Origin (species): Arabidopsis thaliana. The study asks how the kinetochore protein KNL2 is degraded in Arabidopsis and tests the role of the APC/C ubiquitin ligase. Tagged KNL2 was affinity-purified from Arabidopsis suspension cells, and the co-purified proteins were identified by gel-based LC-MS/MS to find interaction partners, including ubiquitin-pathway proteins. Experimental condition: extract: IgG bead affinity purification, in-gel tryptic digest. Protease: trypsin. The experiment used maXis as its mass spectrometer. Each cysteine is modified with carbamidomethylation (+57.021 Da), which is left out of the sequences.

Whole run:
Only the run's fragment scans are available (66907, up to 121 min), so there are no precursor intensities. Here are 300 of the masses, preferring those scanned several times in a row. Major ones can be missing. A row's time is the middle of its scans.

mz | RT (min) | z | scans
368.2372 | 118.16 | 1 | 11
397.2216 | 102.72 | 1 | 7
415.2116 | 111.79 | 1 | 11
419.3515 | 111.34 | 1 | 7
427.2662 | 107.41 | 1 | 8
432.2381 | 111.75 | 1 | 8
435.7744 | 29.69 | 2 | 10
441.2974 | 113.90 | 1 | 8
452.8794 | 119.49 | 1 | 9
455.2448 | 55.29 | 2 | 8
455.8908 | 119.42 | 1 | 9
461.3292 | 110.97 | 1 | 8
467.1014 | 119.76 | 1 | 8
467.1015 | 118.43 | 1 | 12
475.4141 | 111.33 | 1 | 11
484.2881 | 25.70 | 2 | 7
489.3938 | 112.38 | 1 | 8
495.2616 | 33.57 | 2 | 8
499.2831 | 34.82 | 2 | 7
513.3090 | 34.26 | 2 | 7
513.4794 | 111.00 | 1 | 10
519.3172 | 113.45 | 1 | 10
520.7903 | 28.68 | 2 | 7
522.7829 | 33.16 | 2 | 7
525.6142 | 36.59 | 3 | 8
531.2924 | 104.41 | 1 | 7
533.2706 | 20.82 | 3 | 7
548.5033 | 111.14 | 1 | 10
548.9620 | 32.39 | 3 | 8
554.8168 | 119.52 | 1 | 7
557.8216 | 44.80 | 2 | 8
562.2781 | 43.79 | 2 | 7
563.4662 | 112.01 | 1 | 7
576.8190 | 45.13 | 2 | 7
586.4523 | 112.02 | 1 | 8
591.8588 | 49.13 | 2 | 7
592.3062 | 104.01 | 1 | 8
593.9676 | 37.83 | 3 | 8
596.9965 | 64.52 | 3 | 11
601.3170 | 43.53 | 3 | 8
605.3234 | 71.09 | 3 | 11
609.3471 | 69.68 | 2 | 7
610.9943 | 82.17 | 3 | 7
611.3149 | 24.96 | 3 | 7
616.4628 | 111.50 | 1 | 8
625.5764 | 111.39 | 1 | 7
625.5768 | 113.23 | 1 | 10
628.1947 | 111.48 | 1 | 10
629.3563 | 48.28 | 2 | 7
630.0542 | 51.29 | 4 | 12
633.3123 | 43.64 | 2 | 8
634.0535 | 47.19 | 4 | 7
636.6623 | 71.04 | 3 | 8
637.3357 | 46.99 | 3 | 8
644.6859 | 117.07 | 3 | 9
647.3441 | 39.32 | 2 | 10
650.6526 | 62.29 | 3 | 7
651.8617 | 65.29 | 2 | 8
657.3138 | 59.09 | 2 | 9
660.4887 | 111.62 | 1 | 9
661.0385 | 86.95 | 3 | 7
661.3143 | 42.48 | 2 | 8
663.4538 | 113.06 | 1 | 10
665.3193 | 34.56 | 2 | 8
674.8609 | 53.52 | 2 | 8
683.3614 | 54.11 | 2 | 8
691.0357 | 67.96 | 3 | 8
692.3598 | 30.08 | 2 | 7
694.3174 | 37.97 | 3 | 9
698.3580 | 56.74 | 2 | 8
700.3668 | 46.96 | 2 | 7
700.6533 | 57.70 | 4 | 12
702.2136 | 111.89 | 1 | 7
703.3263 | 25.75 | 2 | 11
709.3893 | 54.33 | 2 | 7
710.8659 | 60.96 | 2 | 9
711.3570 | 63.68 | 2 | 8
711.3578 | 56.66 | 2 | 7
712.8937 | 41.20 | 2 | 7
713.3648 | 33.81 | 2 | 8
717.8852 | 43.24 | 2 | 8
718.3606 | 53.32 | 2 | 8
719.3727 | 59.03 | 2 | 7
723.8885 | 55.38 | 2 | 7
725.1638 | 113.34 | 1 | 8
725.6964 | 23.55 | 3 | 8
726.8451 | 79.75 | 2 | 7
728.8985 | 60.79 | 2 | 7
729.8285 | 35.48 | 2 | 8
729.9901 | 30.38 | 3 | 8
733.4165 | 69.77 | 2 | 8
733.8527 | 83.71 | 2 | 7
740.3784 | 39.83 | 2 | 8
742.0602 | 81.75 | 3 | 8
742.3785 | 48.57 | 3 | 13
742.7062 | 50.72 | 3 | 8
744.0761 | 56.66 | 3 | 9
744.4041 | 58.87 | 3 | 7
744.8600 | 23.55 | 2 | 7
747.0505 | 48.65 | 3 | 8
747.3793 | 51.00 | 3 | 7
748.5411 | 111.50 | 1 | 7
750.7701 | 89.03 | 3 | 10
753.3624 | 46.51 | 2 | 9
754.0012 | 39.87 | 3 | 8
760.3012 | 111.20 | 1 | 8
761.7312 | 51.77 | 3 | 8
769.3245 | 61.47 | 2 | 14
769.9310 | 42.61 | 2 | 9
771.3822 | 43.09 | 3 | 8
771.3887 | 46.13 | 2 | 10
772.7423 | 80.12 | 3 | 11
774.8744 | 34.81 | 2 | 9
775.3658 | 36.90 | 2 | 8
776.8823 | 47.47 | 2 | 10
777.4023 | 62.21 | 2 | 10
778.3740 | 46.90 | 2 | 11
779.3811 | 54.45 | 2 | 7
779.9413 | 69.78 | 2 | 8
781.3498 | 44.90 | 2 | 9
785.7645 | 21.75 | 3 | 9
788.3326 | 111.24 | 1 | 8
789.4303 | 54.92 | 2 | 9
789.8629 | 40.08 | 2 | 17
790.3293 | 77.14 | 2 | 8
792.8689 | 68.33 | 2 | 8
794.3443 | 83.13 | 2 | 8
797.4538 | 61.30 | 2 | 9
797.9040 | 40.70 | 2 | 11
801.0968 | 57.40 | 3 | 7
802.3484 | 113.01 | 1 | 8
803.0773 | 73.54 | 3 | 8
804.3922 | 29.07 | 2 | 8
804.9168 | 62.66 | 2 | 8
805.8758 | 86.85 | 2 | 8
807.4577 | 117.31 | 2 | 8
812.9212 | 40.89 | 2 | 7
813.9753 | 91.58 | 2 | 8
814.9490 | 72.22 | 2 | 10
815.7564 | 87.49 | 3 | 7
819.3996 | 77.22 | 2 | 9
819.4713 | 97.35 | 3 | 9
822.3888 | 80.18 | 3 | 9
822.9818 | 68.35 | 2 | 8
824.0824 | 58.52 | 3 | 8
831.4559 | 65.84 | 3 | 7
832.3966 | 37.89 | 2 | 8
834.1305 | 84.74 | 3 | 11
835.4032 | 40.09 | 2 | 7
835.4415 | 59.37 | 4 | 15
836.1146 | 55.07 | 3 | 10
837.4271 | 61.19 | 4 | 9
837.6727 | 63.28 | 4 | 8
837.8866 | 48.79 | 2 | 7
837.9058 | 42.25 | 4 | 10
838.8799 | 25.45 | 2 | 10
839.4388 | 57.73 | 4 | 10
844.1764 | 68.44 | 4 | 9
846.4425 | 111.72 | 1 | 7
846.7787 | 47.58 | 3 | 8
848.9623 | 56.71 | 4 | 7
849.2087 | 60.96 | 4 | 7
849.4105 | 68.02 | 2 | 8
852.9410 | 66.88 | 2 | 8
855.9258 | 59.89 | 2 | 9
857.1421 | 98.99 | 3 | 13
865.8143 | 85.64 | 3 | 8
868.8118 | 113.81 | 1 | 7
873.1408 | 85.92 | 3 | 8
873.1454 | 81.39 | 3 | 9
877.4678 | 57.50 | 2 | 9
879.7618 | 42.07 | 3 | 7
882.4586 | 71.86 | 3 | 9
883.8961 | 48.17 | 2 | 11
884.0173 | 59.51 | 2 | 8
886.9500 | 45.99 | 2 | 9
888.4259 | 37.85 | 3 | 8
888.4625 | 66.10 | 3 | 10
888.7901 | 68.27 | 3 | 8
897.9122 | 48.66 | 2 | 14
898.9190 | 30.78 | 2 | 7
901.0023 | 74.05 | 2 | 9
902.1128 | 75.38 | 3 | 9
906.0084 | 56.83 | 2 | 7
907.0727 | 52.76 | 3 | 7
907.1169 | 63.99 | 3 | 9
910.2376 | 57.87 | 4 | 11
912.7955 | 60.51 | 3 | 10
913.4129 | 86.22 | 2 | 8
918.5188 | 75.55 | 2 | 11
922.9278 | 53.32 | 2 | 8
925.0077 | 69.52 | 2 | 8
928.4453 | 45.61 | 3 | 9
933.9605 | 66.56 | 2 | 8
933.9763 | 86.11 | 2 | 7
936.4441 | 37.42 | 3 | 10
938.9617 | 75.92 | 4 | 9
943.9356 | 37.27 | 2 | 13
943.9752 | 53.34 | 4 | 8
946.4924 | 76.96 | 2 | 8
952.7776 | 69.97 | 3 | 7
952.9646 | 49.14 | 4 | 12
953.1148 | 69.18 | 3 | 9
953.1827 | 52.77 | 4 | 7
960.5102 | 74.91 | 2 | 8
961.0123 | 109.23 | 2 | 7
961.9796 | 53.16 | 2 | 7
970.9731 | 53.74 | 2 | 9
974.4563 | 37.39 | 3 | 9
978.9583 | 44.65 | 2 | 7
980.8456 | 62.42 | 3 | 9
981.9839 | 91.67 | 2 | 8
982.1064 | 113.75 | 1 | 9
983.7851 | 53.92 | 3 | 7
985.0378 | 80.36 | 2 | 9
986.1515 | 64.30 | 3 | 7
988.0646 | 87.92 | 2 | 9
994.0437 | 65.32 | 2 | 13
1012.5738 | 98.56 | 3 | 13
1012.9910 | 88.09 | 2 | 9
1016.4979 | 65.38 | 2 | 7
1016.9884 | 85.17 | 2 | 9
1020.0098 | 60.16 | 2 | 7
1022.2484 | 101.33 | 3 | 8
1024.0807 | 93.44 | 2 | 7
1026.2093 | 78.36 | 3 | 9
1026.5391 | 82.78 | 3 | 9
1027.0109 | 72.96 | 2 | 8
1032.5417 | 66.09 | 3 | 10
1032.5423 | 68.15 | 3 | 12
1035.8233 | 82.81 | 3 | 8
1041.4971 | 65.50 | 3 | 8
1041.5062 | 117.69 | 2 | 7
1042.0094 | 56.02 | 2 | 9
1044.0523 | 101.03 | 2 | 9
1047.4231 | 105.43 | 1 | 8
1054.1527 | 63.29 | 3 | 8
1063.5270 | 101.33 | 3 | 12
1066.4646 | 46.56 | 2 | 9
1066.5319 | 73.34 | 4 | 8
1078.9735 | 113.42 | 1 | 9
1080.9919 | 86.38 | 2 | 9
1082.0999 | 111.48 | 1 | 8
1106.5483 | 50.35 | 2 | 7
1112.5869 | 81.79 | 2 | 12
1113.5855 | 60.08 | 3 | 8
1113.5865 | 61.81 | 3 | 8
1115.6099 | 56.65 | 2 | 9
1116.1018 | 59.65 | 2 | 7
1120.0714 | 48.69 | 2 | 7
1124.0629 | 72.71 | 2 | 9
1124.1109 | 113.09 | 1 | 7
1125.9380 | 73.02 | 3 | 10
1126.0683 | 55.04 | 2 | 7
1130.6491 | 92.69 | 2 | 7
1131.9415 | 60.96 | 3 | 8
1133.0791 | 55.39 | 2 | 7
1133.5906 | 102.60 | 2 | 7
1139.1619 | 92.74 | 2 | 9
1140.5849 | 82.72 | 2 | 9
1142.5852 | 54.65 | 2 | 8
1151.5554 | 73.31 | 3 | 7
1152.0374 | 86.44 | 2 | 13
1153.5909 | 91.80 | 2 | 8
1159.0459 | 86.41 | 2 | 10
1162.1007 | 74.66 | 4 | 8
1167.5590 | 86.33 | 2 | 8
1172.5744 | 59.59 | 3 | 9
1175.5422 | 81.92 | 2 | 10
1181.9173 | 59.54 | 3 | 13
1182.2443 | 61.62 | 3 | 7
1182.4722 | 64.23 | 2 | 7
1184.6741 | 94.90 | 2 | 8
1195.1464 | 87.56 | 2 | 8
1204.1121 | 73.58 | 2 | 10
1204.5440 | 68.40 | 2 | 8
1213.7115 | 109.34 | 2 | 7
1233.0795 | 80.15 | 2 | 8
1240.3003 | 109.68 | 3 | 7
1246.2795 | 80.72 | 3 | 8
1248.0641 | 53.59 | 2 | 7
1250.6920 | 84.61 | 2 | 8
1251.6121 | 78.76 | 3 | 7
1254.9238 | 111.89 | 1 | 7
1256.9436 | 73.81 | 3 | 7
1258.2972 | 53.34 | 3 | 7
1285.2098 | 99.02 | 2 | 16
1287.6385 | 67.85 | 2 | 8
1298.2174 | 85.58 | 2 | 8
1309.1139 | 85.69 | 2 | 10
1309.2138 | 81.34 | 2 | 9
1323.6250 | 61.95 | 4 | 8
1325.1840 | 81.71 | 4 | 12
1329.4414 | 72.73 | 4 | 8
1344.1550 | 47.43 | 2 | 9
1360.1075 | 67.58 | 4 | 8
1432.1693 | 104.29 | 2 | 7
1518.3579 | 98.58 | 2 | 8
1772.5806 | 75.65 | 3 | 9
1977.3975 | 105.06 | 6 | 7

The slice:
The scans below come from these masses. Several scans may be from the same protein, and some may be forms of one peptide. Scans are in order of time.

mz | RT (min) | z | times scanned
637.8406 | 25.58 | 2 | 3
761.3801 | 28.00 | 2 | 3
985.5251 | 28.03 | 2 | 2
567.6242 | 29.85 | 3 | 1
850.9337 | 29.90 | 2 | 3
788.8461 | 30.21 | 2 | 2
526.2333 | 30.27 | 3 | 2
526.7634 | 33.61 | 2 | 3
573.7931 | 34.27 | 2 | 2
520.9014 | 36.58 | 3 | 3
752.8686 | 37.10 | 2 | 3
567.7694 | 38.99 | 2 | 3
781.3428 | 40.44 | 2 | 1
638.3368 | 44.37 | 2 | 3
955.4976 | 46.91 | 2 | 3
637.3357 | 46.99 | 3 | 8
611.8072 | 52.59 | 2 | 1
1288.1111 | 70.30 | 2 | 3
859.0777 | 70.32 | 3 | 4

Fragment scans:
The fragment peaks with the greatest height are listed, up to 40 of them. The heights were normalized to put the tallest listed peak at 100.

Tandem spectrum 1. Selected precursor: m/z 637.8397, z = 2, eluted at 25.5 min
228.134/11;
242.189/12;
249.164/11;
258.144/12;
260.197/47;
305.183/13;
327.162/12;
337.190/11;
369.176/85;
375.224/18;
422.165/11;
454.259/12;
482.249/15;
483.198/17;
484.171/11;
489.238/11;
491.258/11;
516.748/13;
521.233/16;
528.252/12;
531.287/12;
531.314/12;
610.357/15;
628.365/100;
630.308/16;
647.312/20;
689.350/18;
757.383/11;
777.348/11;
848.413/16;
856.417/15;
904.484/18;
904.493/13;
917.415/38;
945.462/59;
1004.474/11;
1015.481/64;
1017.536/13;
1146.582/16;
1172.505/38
Plausible peptides:
* KENFQPGVDIK [0.99]
Protein: Electron transfer flavoprotein-ubiquinone oxidoreductase, mitochondrial (ETFQO, O22854)
Fragment ions:
ion	m/z
b2	258.144
y2	260.197
int. PGVD	369.176
y3	375.224
y5	531.314
y6-H2O	610.357
y6	628.365
b5	647.312
b9	1015.481
y9	1017.536
y10	1146.582

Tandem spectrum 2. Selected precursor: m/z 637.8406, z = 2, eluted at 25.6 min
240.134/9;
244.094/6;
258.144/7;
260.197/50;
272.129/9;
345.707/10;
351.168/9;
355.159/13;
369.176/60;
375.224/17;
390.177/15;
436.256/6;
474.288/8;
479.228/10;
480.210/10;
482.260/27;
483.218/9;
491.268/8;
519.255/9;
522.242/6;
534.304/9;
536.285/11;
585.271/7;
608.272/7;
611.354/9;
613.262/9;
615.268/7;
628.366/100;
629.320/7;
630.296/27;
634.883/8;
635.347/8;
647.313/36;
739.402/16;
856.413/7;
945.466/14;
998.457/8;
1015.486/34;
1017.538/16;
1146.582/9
Same precursor as scan 1 and at about the same time. Shared peaks include that scan's b2, b5, b9, y2, y3, y6, y9 and y10.
Plausible peptides:
* KENFQPGVDIK [0.99]
Protein: Electron transfer flavoprotein-ubiquinone oxidoreductase, mitochondrial (ETFQO, O22854)
Fragment ions:
ion	m/z
b2-H2O	240.134
int. EN	244.094
b2	258.144
y2	260.197
b3-NH3	355.159
int. PGVD	369.176
y3	375.224
int. NFQ	390.177
y4	474.288
int. PGVDI	482.260
b4	519.255
y6	628.366
precursor-NH3++	629.320
b5-NH3	630.296
b5	647.313
y7-NH3	739.402
b9-NH3	998.457
b9	1015.486
y9	1017.538
y10	1146.582

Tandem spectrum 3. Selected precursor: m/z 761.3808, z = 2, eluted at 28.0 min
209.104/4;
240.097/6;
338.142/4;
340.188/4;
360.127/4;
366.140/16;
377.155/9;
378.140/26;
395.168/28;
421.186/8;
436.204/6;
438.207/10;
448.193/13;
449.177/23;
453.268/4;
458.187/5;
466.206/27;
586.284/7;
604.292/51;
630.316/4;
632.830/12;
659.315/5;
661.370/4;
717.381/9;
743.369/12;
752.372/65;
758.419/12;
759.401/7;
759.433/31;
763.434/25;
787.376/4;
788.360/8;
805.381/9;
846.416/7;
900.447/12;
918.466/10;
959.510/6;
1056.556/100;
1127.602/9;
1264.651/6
Plausible peptides:
* QEHAPIEIPASSDK [0.99]
Protein: Electron transfer flavoprotein-ubiquinone oxidoreductase, mitochondrial (ETFQO, O22854)
Fragment ions:
ion	m/z
int. HA	209.104
b2-H2O	240.097
int. PIE	340.188
b3-H2O	377.155
b3-NH3	378.140
b3	395.168
y4	436.204
a4	438.207
b4-H2O	448.193
b4-NH3	449.177
int. PIEI	453.268
int. PASSD	458.187
b4	466.206
y6-H2O	586.284
y6	604.292
y12++	632.830
b6-NH3	659.315
y7	717.381
precursor-H2O++	752.372
b7-H2O	787.376
b7-NH3	788.360
b7	805.381
y8	846.416
b8-H2O	900.447
b8	918.466
y9	959.510
y10	1056.556
y11	1127.602
y12	1264.651

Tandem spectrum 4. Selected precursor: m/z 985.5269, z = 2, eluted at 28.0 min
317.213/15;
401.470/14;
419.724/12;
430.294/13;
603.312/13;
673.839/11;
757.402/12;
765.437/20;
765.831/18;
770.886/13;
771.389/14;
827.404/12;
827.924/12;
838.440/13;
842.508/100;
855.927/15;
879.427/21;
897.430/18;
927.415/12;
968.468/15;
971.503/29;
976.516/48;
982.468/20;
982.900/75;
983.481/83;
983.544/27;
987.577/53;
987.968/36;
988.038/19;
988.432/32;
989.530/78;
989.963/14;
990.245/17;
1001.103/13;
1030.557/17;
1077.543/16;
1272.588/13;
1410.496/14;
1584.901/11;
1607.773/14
Plausible peptides:
* LREEVNAQHQTYALGIK [0.90]
Protein: Electron transfer flavoprotein-ubiquinone oxidoreductase, mitochondrial (ETFQO, O22854)
Fragment ions:
ion	m/z
y3	317.213
y4	430.294
b10++	603.312
y7	765.437
b13++	770.886
b13++ isotope	771.389
b14++	827.404
b15++	855.927
precursor-H2O++	976.516
y9	1030.557
b9	1077.543

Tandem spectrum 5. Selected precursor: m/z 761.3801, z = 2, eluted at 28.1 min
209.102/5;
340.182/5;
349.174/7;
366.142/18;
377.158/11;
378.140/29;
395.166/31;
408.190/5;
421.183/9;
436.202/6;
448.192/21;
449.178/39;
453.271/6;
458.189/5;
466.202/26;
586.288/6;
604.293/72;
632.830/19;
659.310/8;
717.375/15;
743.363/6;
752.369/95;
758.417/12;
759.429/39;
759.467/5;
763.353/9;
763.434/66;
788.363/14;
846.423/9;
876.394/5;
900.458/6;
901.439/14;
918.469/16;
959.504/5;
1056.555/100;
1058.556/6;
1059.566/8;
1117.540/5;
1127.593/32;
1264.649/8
The same precursor as scan 3 and at about the same time. Recurring here: that scan's y6, y7, y8, y9, y10, y11, y12 and y12++.
Plausible peptides:
* QEHAPIEIPASSDK [0.99]
Protein: Electron transfer flavoprotein-ubiquinone oxidoreductase, mitochondrial (ETFQO, O22854)
Fragment ions:
ion	m/z
int. HA	209.102
y3	349.174
b3-H2O	377.158
b3-NH3	378.140
b3	395.166
y4	436.202
b4-H2O	448.192
b4-NH3	449.178
int. PIEI	453.271
int. PASSD	458.189
b4	466.202
y6-H2O	586.288
y6	604.293
y12++	632.830
b6-NH3	659.310
y7	717.375
precursor-H2O++	752.369
b7-NH3	788.363
y8	846.423
b8-H2O	900.458
b8-NH3	901.439
b8	918.469
y9	959.504
y10	1056.555
y11	1127.593
y12	1264.649

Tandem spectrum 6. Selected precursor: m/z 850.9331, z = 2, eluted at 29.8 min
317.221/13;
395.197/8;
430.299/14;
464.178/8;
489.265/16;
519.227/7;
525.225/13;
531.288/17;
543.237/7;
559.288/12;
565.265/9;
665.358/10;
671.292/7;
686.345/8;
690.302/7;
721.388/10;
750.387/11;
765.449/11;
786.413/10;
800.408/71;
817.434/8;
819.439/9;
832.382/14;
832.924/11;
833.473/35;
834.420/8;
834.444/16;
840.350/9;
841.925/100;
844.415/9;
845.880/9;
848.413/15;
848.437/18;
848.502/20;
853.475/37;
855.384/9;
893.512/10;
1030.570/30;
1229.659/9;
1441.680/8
Relative to scan 4, the neutral mass is about 269.19 Da lighter. The peaks in common include scan 4's y3, y4, y7 and y9.
Plausible peptides:
* EEVNAQHQTYALGIK [0.99]
Protein: Electron transfer flavoprotein-ubiquinone oxidoreductase, mitochondrial (ETFQO, O22854)
Fragment ions:
ion	m/z
y3	317.221
y4	430.299
b9++	519.227
b5-H2O	525.225
b5	543.237
b6	671.292
y7	765.449
y14++	786.413
precursor-H2O++	841.925
y8	893.512
y9	1030.570
y11	1229.659
b13	1441.680

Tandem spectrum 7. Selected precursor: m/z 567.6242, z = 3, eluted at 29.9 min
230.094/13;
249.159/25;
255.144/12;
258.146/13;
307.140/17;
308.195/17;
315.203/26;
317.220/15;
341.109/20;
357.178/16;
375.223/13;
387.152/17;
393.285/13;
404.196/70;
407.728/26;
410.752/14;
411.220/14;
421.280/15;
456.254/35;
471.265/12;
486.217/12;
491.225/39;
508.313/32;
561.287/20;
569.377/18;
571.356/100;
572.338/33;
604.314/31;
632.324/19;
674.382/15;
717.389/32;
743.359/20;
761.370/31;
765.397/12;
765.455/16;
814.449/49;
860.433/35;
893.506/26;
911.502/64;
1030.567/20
Same neutral mass as scan 6, at another charge and at about the same time. Shared peaks include that scan's y3, y7, y8 and y9.
Plausible peptides:
* EEVNAQHQTYALGIK [0.90]
Protein: Electron transfer flavoprotein-ubiquinone oxidoreductase, mitochondrial (ETFQO, O22854)
Fragment ions:
ion	m/z
y3	317.220
y7	765.455
y8	893.506
y9	1030.567

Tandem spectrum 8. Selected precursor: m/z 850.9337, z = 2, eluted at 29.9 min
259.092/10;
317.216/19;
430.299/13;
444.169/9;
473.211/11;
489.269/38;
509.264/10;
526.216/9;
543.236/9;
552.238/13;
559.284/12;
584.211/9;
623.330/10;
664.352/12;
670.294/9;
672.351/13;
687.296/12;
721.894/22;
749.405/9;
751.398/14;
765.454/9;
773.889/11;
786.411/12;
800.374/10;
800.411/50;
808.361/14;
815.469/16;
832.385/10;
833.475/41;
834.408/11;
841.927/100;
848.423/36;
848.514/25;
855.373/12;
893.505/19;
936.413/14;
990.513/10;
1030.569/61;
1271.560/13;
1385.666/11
The same precursor as scan 6 and at about the same time. The peaks in common include scan 6's b5, y3, y4, y7, y8, y9 and y14++.
Plausible peptides:
* EEVNAQHQTYALGIK [0.99]
Protein: Electron transfer flavoprotein-ubiquinone oxidoreductase, mitochondrial (ETFQO, O22854)
Fragment ions:
ion	m/z
b2	259.092
y3	317.216
y4	430.299
b5-NH3	526.216
b5	543.236
y12++	672.351
y13++	721.894
y7	765.454
y14++	786.411
b7	808.361
precursor-H2O++	841.927
y8	893.505
b8	936.413
y9	1030.569
b11	1271.560

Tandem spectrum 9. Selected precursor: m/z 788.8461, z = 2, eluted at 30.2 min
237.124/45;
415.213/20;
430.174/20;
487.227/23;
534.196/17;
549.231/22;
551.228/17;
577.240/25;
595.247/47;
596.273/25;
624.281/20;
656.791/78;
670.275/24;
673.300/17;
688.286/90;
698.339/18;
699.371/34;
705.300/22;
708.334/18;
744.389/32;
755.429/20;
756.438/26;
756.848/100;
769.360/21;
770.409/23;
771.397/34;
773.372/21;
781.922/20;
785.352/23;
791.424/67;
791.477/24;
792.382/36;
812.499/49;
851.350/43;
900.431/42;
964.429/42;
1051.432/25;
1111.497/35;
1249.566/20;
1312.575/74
Plausible peptides:
* TYGGSFLYHM[Oxidation]NDR [0.99]
Protein: Electron transfer flavoprotein-ubiquinone oxidoreductase, mitochondrial (ETFQO, O22854)
Fragment ions:
ion	m/z
a2	237.124
y4-CH4SO	487.227
y4-NH3	534.196
y4	551.228
b6-H2O	595.247
y11++	656.791
y5-H2O	670.275
y5	688.286
b7-H2O	708.334
precursor-CH4SO++	756.848
y6	851.350
y7-CH4SO	900.431
y7	964.429
y8	1111.497
y11	1312.575

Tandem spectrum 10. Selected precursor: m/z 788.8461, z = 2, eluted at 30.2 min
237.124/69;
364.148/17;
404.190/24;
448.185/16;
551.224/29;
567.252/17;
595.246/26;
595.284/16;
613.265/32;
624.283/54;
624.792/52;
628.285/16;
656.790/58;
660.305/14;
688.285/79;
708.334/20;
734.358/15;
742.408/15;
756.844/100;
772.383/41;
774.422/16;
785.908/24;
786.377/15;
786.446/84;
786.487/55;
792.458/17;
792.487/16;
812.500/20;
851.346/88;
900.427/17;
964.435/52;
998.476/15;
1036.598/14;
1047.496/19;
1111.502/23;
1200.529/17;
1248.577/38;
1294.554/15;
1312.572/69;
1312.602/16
The same precursor as scan 9 and at about the same time. Shared peaks include scan 9's y4, y5, y6, y7, y8, y11 and y11++.
Plausible peptides:
* TYGGSFLYHM[Oxidation]NDR [0.99]
Protein: Electron transfer flavoprotein-ubiquinone oxidoreductase, mitochondrial (ETFQO, O22854)
Fragment ions:
ion	m/z
a2	237.124
y3	404.190
b5-H2O	448.185
y4	551.224
b6-H2O	595.246
b6	613.265
y5-CH4SO	624.283
y11-CH4SO++	624.792
y10++	628.285
y11++	656.790
y5	688.285
b7-H2O	708.334
precursor-CH4SO++	756.844
y6	851.346
y7	964.435
y8	1111.502
y11-CH4SO	1248.577
y11-H2O	1294.554
y11	1312.572

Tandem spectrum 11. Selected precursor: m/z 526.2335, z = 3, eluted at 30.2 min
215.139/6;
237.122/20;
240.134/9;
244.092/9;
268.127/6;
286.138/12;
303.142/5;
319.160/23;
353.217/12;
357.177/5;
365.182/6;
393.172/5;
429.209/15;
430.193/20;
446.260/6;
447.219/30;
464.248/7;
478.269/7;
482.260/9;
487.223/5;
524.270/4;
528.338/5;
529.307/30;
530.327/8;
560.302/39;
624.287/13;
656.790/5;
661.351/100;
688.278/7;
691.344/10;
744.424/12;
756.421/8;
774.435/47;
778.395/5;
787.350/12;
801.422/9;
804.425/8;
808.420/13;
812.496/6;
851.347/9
The same neutral mass as scan 9, at another charge and at about the same time. Recurring here: scan 9's y5, y6 and y11++.
Plausible peptides:
* TYGGSFLYHM[Oxidation]NDR [0.90]
Protein: Electron transfer flavoprotein-ubiquinone oxidoreductase, mitochondrial (ETFQO, O22854)
Fragment ions:
ion	m/z
a2	237.122
y4-CH4SO	487.223
y5-CH4SO	624.287
y11++	656.790
y5	688.278
y6-CH4SO	787.350
y6	851.347

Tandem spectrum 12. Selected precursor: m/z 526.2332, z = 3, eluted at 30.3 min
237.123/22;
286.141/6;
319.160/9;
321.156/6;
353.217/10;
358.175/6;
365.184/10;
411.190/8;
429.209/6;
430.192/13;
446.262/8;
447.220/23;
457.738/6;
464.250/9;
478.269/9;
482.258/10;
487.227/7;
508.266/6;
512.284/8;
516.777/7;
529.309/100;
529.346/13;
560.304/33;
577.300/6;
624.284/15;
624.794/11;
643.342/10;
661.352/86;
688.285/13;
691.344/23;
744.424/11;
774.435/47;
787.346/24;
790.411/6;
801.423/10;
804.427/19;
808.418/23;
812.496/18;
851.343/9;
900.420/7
Plausible peptides:
* TYGGSFLYHM[Oxidation]NDR [0.60]
Protein: Electron transfer flavoprotein-ubiquinone oxidoreductase, mitochondrial (ETFQO, O22854), if the peptide is right
Fragment ions:
ion	m/z
a2	237.123
y4-CH4SO	487.227
y5-CH4SO	624.284
y5	688.285
y6-CH4SO	787.346
y6	851.343

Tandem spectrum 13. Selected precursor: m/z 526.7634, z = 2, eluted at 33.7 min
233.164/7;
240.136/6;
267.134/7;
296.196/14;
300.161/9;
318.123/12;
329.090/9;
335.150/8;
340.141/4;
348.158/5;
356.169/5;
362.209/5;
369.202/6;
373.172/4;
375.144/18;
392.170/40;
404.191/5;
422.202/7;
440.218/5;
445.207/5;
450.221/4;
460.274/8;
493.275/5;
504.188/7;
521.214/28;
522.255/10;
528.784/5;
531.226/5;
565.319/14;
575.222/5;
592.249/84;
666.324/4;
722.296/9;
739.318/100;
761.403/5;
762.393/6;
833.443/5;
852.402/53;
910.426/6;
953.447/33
Plausible peptides:
* VTLFAEGCR [0.99]
Protein: Electron transfer flavoprotein-ubiquinone oxidoreductase, mitochondrial (ETFQO, O22854)
Fragment ions:
ion	m/z
b3-H2O	296.196
y2-NH3	318.123
y2	335.150
int. FAE	348.158
int. TLF	362.209
y3-NH3	375.144
y3	392.170
y4-NH3	504.188
y4	521.214
y5-NH3	575.222
y5	592.249
y6-NH3	722.296
y6	739.318
y7	852.402
y8	953.447

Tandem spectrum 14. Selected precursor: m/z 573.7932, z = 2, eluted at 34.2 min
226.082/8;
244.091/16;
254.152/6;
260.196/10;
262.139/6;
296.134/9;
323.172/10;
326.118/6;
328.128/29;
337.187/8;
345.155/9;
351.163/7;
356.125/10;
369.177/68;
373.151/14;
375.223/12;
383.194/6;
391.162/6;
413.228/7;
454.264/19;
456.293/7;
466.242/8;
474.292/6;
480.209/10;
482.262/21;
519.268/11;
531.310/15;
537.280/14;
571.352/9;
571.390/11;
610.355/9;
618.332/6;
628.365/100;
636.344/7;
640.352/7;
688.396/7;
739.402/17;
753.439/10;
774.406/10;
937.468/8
Against scan 1, this peptide measures about 128.09 Da lighter. Shared peaks include scan 1's y2, y3, y5 and y6.
Plausible peptides:
* ENFQPGVDIK [0.99]
Protein: Electron transfer flavoprotein-ubiquinone oxidoreductase, mitochondrial (ETFQO, O22854)
Fragment ions:
ion	m/z
b2-H2O	226.082
b2	244.091
int. PGV	254.152
y2	260.196
int. PGVD	369.177
b3-H2O	373.151
y3	375.223
b3	391.162
y4	474.292
int. PGVDI	482.262
y5	531.310
y6-H2O	610.355
y6	628.365
y7-NH3	739.402

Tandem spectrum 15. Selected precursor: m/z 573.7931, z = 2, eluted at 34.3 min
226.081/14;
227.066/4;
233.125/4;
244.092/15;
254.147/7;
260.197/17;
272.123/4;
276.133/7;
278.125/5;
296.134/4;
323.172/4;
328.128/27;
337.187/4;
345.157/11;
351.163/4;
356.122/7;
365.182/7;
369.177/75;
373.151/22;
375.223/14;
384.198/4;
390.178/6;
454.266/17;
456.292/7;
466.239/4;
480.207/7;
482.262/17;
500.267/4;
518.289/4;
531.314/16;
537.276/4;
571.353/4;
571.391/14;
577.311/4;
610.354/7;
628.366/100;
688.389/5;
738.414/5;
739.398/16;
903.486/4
The same precursor as scan 14 and at about the same time. The peaks in common include that scan's b2, y2, y3, y5 and y6.
Plausible peptides:
* ENFQPGVDIK [0.99]
Protein: Electron transfer flavoprotein-ubiquinone oxidoreductase, mitochondrial (ETFQO, O22854)
Fragment ions:
ion	m/z
b2-H2O	226.081
b2-NH3	227.066
b2	244.092
y2	260.197
int. GVD	272.123
int. FQ	276.133
int. PGVD	369.177
b3-H2O	373.151
y3	375.223
int. NFQ	390.178
int. PGVDI	482.262
y9-H2O++	500.267
y5	531.314
y6-H2O	610.354
y6	628.366
y7-H2O	738.414
y7-NH3	739.398
y8	903.486

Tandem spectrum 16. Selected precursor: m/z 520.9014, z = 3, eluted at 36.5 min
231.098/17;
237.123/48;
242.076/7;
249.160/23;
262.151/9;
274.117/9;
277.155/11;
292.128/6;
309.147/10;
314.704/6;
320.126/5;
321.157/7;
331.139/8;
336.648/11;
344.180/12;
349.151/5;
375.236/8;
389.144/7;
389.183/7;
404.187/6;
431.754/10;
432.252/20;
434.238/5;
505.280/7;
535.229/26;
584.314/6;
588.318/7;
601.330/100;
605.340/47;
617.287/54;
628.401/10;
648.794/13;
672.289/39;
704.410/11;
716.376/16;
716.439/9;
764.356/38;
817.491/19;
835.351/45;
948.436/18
Compared with scan 9, this peptide measures about 16.00 Da lighter. Moved by the same mass, divided by the ion's charge: scan 9's y4 to 535.229, y5 to 672.289, y6 to 835.351, y7 to 948.436, y11++ to 648.794.
Plausible peptides:
* TYGGSFLYHMNDR [0.99]
Protein: Electron transfer flavoprotein-ubiquinone oxidoreductase, mitochondrial (ETFQO, O22854)
Fragment ions:
ion	m/z
a2	237.123
int. GSF-H2O	274.117
int. GSF	292.128
y5++	336.648
int. GGSF	349.151
y3	404.187
y4	535.229
y11++	648.794
y5	672.289
y6	835.351
y7	948.436

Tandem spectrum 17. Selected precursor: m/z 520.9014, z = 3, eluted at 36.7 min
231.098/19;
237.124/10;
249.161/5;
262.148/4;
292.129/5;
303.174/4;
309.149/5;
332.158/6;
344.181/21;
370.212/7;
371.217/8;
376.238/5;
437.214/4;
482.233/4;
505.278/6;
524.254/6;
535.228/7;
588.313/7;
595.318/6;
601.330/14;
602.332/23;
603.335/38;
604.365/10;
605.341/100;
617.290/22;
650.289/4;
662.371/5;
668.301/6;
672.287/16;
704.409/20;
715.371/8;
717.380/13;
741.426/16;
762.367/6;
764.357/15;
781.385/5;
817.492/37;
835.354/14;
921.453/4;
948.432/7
The same precursor as scan 16 and at about the same time. Recurring here: that scan's y4, y5, y6 and y7.
Plausible peptides:
* TYGGSFLYHMNDR [0.90]
Protein: Electron transfer flavoprotein-ubiquinone oxidoreductase, mitochondrial (ETFQO, O22854)
Fragment ions:
ion	m/z
a2	237.124
y4	535.228
y5	672.287
y6	835.354
y7	948.432

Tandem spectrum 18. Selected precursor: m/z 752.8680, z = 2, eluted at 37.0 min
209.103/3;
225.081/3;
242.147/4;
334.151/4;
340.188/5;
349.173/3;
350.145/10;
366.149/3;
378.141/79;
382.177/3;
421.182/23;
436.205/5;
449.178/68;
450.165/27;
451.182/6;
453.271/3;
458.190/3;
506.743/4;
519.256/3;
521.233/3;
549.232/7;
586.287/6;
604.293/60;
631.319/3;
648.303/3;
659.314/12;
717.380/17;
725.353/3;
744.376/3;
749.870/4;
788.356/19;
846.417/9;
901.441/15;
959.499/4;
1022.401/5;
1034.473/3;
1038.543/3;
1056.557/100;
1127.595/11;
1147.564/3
Relative to scan 5, the neutral mass is about 17.02 Da lighter. Shared peaks include scan 5's y3, y4, y6, y7, y8, y9, y10 and y11. Shifted by that mass: that scan's b3 to 378.141, b4 to 449.178, b8 to 901.441.
Plausible peptides:
* [Gln->pyro-Glu]-QEHAPIEIPASSDK [0.99]
Protein: Electron transfer flavoprotein-ubiquinone oxidoreductase, mitochondrial (ETFQO, O22854)
Fragment ions:
ion	m/z
int. HA	209.103
int. PIE	340.188
y3	349.173
a3	350.145
b3	378.141
a4	421.182
y4	436.205
b4	449.178
int. PIEI	453.271
int. PASSD	458.190
y6-H2O	586.287
y6	604.293
a6	631.319
b6	659.314
y7	717.380
b7	788.356
y8	846.417
b8	901.441
y9	959.499
y10-H2O	1038.543
y10	1056.557
y11	1127.595

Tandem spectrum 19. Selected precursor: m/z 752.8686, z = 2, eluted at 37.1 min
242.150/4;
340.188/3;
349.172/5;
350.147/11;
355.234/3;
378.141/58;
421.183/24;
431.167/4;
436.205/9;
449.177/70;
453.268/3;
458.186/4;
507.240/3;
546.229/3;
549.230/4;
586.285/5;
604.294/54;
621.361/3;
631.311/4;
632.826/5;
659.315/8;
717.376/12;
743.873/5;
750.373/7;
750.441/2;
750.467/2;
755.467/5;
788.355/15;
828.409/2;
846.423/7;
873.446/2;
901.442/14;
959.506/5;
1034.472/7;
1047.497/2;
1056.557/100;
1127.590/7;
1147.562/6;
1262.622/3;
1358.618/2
The same precursor as scan 18 and at about the same time. The peaks in common include that scan's y3, y4, y6, y7, y8, y9, y10 and y11.
Plausible peptides:
* [Gln->pyro-Glu]-QEHAPIEIPASSDK [0.99]
Protein: Electron transfer flavoprotein-ubiquinone oxidoreductase, mitochondrial (ETFQO, O22854)
Fragment ions:
ion	m/z
int. PIE	340.188
y3	349.172
a3	350.147
b3	378.141
a4	421.183
b4-H2O	431.167
y4	436.205
b4	449.177
int. PIEI	453.268
int. PASSD	458.186
y5	507.240
b5	546.229
y6-H2O	586.285
y6	604.294
int. PIEIPA	621.361
y12++	632.826
b6	659.315
y7	717.376
b7	788.355
y8-H2O	828.409
y8	846.423
a8	873.446
b8	901.442
y9	959.506
y10	1056.557
y11	1127.590
b13	1358.618

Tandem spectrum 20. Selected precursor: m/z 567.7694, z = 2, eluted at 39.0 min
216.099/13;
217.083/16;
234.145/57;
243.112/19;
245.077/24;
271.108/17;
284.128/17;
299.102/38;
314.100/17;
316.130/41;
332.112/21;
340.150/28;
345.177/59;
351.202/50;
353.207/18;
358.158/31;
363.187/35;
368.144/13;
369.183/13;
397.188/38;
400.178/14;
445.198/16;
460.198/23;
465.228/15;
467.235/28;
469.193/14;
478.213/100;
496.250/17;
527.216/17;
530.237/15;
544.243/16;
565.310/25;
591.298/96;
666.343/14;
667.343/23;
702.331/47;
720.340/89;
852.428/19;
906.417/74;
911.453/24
Plausible peptides:
* EVWEIDESK [0.99]
Protein: Electron transfer flavoprotein-ubiquinone oxidoreductase, mitochondrial (ETFQO, O22854)
Fragment ions:
ion	m/z
int. ES	217.083
y2	234.145
int. DE	245.077
int. WE	316.130
int. EID-H2O	340.150
y3-H2O	345.177
int. EID	358.158
y3	363.187
b3-H2O	397.188
y7-NH3++	445.198
y4-H2O	460.198
y4	478.213
b4	544.243
y5	591.298
y6-H2O	702.331
y6	720.340
y7	906.417

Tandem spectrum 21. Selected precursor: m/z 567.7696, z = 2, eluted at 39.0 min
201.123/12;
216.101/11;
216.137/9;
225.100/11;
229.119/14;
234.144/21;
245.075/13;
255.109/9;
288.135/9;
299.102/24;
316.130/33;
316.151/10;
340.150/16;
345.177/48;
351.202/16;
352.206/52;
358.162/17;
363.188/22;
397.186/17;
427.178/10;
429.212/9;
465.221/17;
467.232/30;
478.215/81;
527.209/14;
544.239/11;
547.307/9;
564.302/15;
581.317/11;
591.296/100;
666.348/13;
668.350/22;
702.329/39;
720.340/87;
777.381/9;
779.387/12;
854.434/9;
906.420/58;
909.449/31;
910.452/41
The same precursor as scan 20 and at about the same time. Recurring here: that scan's b4, y2, y3, y4, y5, y6 and y7.
Plausible peptides:
* EVWEIDESK [0.99]
Protein: Electron transfer flavoprotein-ubiquinone oxidoreductase, mitochondrial (ETFQO, O22854)
Fragment ions:
ion	m/z
a2	201.123
y2-H2O	216.137
b2	229.119
y2	234.144
int. DE	245.075
int. WE-CO	288.135
int. WE	316.130
int. EID-H2O	340.150
y3-H2O	345.177
int. EID	358.162
y3	363.188
b3-H2O	397.186
int. WEI	429.212
y4	478.215
b4	544.239
y5	591.296
y6-H2O	702.329
y6	720.340
y7	906.420

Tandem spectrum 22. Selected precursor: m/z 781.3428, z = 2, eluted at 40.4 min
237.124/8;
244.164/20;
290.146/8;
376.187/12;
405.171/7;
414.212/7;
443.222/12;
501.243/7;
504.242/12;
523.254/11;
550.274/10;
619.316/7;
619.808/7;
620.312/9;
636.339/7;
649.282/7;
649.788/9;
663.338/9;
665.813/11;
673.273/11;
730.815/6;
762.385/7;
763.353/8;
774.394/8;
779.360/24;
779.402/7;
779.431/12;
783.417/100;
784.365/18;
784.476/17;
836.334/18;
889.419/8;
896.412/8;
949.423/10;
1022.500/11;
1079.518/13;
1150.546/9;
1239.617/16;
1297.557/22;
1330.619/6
Compared with scan 16, this peptide measures about 0.99 Da heavier. Shifted by that mass, divided by the ion's charge: scan 16's y3 to 405.171, y5 to 673.273, y6 to 836.334, y7 to 949.423, y11++ to 649.282.
Plausible peptides:
* TYGGSFLYHMN[Deamidated]DR [0.98]
Protein: Electron transfer flavoprotein-ubiquinone oxidoreductase, mitochondrial (ETFQO, O22854)
Fragment ions:
ion	m/z
a2	237.124
y2	290.146
y3	405.171
int. LYH	414.212
y11++	649.282
y11++ isotope	649.788
y5	673.273
y12++	730.815
y6	836.334
b8	889.419
y7	949.423
y11	1297.557

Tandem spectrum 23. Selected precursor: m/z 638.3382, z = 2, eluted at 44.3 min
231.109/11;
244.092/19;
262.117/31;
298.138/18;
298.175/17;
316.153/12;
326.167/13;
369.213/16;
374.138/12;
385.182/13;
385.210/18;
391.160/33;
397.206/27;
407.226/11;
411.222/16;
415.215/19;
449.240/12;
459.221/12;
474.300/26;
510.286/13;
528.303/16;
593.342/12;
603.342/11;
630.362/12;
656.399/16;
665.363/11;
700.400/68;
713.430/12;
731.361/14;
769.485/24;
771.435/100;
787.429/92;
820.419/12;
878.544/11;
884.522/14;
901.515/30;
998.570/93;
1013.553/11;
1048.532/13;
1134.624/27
Plausible peptides:
* NIDLSVCVVEK [0.70]
Protein: Electron transfer flavoprotein-ubiquinone oxidoreductase, mitochondrial (ETFQO, O22854), if the peptide is right
Fragment ions:
ion	m/z
y4	474.300
y7	820.419
y9	1048.532

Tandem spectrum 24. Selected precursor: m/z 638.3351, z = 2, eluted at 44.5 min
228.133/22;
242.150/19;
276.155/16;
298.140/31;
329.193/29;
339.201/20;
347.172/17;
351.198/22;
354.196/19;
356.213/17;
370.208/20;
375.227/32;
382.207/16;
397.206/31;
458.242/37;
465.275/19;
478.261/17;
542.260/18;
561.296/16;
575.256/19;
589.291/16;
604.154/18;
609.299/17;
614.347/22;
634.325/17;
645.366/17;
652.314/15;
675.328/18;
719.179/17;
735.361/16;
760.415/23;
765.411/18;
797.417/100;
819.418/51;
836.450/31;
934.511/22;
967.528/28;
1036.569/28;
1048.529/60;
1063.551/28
Plausible peptides:
* NIDLSVCVVEK [0.90]
Protein: Electron transfer flavoprotein-ubiquinone oxidoreductase, mitochondrial (ETFQO, O22854)
Fragment ions:
ion	m/z
b2	228.133
y2	276.155
y3	375.227
y5	634.325
y9	1048.529

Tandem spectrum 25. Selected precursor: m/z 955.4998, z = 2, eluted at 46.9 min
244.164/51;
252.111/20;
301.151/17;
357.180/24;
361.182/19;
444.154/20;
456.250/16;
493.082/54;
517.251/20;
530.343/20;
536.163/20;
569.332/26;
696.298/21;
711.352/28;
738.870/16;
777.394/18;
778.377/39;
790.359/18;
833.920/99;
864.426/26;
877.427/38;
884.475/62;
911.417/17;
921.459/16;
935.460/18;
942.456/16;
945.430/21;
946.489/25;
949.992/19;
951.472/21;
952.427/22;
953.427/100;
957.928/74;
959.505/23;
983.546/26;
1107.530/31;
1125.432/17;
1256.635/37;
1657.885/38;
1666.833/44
Plausible peptides:
* HNPGEVIHTLGWPLDPK [0.60]
Protein: Electron transfer flavoprotein-ubiquinone oxidoreductase, mitochondrial (ETFQO, O22854), if the peptide is right
Fragment ions:
ion	m/z
y2	244.164
b2	252.111
y5	569.332
b13-NH3++	711.352
b15++	833.920
precursor-H2O++	946.489
b15	1666.833
Probable co-eluting peptide: ASAASYYSGWSMGAGSGLGK [z=2] - b4 301.151, y9 777.394, y10 864.426, y12 1107.530

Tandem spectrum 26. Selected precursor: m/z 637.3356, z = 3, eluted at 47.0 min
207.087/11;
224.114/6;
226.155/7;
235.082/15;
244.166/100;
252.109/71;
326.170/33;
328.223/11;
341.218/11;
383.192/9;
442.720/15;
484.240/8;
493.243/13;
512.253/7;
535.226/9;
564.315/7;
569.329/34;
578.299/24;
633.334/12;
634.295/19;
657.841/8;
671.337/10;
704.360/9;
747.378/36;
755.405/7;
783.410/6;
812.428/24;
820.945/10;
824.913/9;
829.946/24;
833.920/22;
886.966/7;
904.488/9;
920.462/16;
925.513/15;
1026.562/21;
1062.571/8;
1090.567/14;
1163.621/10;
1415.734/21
Plausible peptides:
* HNPGEVIHTLGWPLDPK [0.99]
Protein: Electron transfer flavoprotein-ubiquinone oxidoreductase, mitochondrial (ETFQO, O22854)
Fragment ions:
ion	m/z
a2	224.114
y2-H2O	226.155
b2-NH3	235.082
y2	244.166
b2	252.109
int. PLD	326.170
int. PGEV	383.192
b8++	442.720
b9-H2O++	484.240
b9++	493.243
int. WPLD	512.253
b5	535.226
y5	569.329
b11++	578.299
int. PGEVIH	633.334
b6	634.295
b12++	671.337
b7	747.378
y6	755.405
y7	812.428
y15-H2O++	820.945
b15-H2O++	824.913
y15++	829.946
b15++	833.920
y16++	886.966
y8	925.513
y9	1026.562
y10	1163.621

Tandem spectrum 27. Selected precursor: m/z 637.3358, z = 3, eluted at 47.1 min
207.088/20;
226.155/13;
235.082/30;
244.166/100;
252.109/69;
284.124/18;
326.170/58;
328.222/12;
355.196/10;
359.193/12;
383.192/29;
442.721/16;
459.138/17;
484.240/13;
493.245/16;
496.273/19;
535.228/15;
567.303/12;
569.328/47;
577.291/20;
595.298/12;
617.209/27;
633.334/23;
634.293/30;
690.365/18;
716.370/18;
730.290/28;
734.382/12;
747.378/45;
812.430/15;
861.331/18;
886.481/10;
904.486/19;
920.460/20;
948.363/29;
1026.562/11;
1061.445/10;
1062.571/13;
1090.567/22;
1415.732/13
Same precursor as scan 26 and at about the same time. The peaks in common include that scan's b6, b7, b8++, b9++, y2, y5, y7 and y9.
Plausible peptides:
* HNPGEVIHTLGWPLDPK [0.99]
Protein: Electron transfer flavoprotein-ubiquinone oxidoreductase, mitochondrial (ETFQO, O22854)
Fragment ions:
ion	m/z
y2-H2O	226.155
b2-NH3	235.082
y2	244.166
b2	252.109
int. PGE	284.124
int. PLD	326.170
y3	359.193
int. PGEV	383.192
b8++	442.721
b9-H2O++	484.240
b9++	493.245
int. PGEVI	496.273
b5	535.228
y5	569.328
int. PGEVIH	633.334
b6	634.293
b7	747.378
y7	812.430
y9	1026.562

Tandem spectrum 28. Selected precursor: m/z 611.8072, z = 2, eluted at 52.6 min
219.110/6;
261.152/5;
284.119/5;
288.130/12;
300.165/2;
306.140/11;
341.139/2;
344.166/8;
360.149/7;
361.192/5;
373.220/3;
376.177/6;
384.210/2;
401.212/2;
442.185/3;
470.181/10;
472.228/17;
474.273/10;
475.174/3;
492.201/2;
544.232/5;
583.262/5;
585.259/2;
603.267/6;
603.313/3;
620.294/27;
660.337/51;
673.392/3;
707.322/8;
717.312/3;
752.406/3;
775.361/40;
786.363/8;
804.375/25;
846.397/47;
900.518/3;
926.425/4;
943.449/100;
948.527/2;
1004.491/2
Plausible peptides:
* AFSLPSPFDNK [0.99]
Protein: Electron transfer flavoprotein-ubiquinone oxidoreductase, mitochondrial (ETFQO, O22854)
Fragment ions:
ion	m/z
b2	219.110
y2	261.152
b3-H2O	288.130
b3	306.140
int. PFD	360.149
y3	376.177
b4-H2O	401.212
int. PSPFD	544.232
y5-NH3	603.267
y5	620.294
y6	707.322
y7-H2O	786.363
y7	804.375
y9	1004.491

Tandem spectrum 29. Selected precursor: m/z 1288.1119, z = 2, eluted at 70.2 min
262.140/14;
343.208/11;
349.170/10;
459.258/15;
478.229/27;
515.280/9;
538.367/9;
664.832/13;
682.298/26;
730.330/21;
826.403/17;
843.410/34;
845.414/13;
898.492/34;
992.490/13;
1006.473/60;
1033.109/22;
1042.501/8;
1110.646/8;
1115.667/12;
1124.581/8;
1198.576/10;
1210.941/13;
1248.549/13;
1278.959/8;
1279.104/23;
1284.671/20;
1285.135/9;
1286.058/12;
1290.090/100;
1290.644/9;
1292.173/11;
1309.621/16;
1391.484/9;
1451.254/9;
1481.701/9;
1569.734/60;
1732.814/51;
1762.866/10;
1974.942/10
Plausible peptides:
* AEELGTEIYPGFSASEVLFDASDK [0.90]
Protein: Electron transfer flavoprotein-ubiquinone oxidoreductase, mitochondrial (ETFQO, O22854)
Fragment ions:
ion	m/z
y2	262.140
y3	349.170
y6	682.298
b7	730.330
b8	843.410
b9	1006.473
precursor-H2O++	1279.104
y15	1569.734
y16	1732.814
y18	1974.942

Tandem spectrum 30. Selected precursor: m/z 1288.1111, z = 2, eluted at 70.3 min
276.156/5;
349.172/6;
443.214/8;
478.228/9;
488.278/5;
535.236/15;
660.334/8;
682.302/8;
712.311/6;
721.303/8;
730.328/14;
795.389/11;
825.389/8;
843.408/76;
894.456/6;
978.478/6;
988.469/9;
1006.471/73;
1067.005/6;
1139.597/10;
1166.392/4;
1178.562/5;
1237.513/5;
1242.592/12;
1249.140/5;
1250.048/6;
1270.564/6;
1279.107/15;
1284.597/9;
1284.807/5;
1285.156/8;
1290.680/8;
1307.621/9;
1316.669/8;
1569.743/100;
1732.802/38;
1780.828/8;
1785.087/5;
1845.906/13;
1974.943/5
The same precursor as scan 29 and at about the same time. The peaks in common include that scan's b7, b8, b9, y3, y6, y15, y16 and y18.
Plausible peptides:
* AEELGTEIYPGFSASEVLFDASDK [0.90]
Protein: Electron transfer flavoprotein-ubiquinone oxidoreductase, mitochondrial (ETFQO, O22854)
Fragment ions:
ion	m/z
y3	349.172
b4	443.214
y5	535.236
y6	682.302
b7-H2O	712.311
b7	730.328
y7	795.389
b8	843.408
y8	894.456
a9	978.478
b9-H2O	988.469
b9	1006.471
y20++	1067.005
precursor-H2O++	1279.107
b12	1307.621
y15	1569.743
y16	1732.802
b17	1780.828
y17	1845.906
y18	1974.943

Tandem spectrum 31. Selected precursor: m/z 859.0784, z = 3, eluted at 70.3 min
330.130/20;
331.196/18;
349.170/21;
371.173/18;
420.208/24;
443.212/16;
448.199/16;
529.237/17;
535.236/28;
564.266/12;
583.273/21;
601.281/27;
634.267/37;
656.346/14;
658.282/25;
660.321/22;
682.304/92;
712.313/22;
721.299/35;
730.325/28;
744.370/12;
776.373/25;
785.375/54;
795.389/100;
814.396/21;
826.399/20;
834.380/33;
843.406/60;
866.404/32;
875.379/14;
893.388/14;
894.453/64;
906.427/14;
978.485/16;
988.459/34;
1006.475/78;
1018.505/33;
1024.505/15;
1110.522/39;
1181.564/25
Same neutral mass as scan 29, at another charge and at about the same time. Shared peaks include that scan's b7, b8, b9, y3 and y6.
Plausible peptides:
* AEELGTEIYPGFSASEVLFDASDK [0.99]
Protein: Electron transfer flavoprotein-ubiquinone oxidoreductase, mitochondrial (ETFQO, O22854)
Fragment ions:
ion	m/z
b3	330.130
y3	349.170
y4	420.208
b4	443.212
y5	535.236
b6-H2O	583.273
b6	601.281
y6	682.304
b7-H2O	712.313
b7	730.325
y15-H2O++	776.373
y15++	785.375
y7	795.389
b8	843.406
y8	894.453
b9-H2O	988.459
b9	1006.475
y10	1110.522
y11	1181.564

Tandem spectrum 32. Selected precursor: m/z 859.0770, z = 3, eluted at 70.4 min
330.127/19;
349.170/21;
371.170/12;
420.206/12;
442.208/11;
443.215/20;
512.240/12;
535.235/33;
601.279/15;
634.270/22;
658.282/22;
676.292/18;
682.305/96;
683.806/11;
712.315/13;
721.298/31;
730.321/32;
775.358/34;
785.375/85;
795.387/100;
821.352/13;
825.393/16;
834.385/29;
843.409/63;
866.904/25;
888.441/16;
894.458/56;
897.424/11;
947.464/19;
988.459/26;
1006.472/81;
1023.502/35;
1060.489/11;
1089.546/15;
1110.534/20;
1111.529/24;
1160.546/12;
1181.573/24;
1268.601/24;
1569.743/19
The same neutral mass as scan 29, in a different charge state and at about the same time. Shared peaks include scan 29's b7, b8, b9, y3, y6 and y15.
Plausible peptides:
* AEELGTEIYPGFSASEVLFDASDK [0.99]
Protein: Electron transfer flavoprotein-ubiquinone oxidoreductase, mitochondrial (ETFQO, O22854)
Fragment ions:
ion	m/z
b3	330.127
y3	349.170
y4	420.206
b4	443.215
y5	535.235
b6	601.279
y6	682.305
b7-H2O	712.315
b7	730.321
y15++	785.375
y7	795.387
b8-H2O	825.393
b8	843.409
y16++	866.904
y8	894.458
b9-H2O	988.459
b9	1006.472
y9	1023.502
y10	1110.534
y10 isotope	1111.529
b11	1160.546
y11	1181.573
y12	1268.601
y15	1569.743

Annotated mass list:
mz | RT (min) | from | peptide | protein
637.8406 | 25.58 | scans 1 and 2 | KENFQPGVDIK | ETFQO
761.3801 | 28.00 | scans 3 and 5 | QEHAPIEIPASSDK | ETFQO
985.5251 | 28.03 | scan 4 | LREEVNAQHQTYALGIK | ETFQO
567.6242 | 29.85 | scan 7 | EEVNAQHQTYALGIK | ETFQO
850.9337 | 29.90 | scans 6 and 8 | EEVNAQHQTYALGIK | ETFQO
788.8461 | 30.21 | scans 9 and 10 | TYGGSFLYHM[Oxidation]NDR | ETFQO
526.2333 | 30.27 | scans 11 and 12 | TYGGSFLYHM[Oxidation]NDR | ETFQO
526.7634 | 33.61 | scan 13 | VTLFAEGCR | ETFQO
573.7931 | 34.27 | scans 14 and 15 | ENFQPGVDIK | ETFQO
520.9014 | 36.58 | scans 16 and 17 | TYGGSFLYHMNDR | ETFQO
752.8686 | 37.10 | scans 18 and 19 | [Gln->pyro-Glu]-QEHAPIEIPASSDK | ETFQO
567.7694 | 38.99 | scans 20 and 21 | EVWEIDESK | ETFQO
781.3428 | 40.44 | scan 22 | TYGGSFLYHMN[Deamidated]DR | ETFQO
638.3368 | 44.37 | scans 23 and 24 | NIDLSVCVVEK | ETFQO
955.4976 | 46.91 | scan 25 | HNPGEVIHTLGWPLDPK (uncertain) | ETFQO, if the peptide is right
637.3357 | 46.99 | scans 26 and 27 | HNPGEVIHTLGWPLDPK | ETFQO
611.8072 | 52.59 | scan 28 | AFSLPSPFDNK | ETFQO
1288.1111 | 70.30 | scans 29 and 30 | AEELGTEIYPGFSASEVLFDASDK | ETFQO
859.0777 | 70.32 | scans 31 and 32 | AEELGTEIYPGFSASEVLFDASDK | ETFQO

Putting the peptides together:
- Scans 1, 2, 3, 4, 5, 6, 7, 8, 9, 10, 11, 13, 14, 15, 16, 17, 18, 19, 20, 21, 22, 24, 26, 27, 28, 29, 30, 31 and 32: 12 peptides of Electron transfer flavoprotein-ubiquinone oxidoreductase, mitochondrial (ETFQO, O22854). These scans cover residues 126-136, 164-177, 186-196, 214-237, 255-265, 268-276 and 289-344 of its 633 residues. Scans 12, 23 and 25 may belong here too.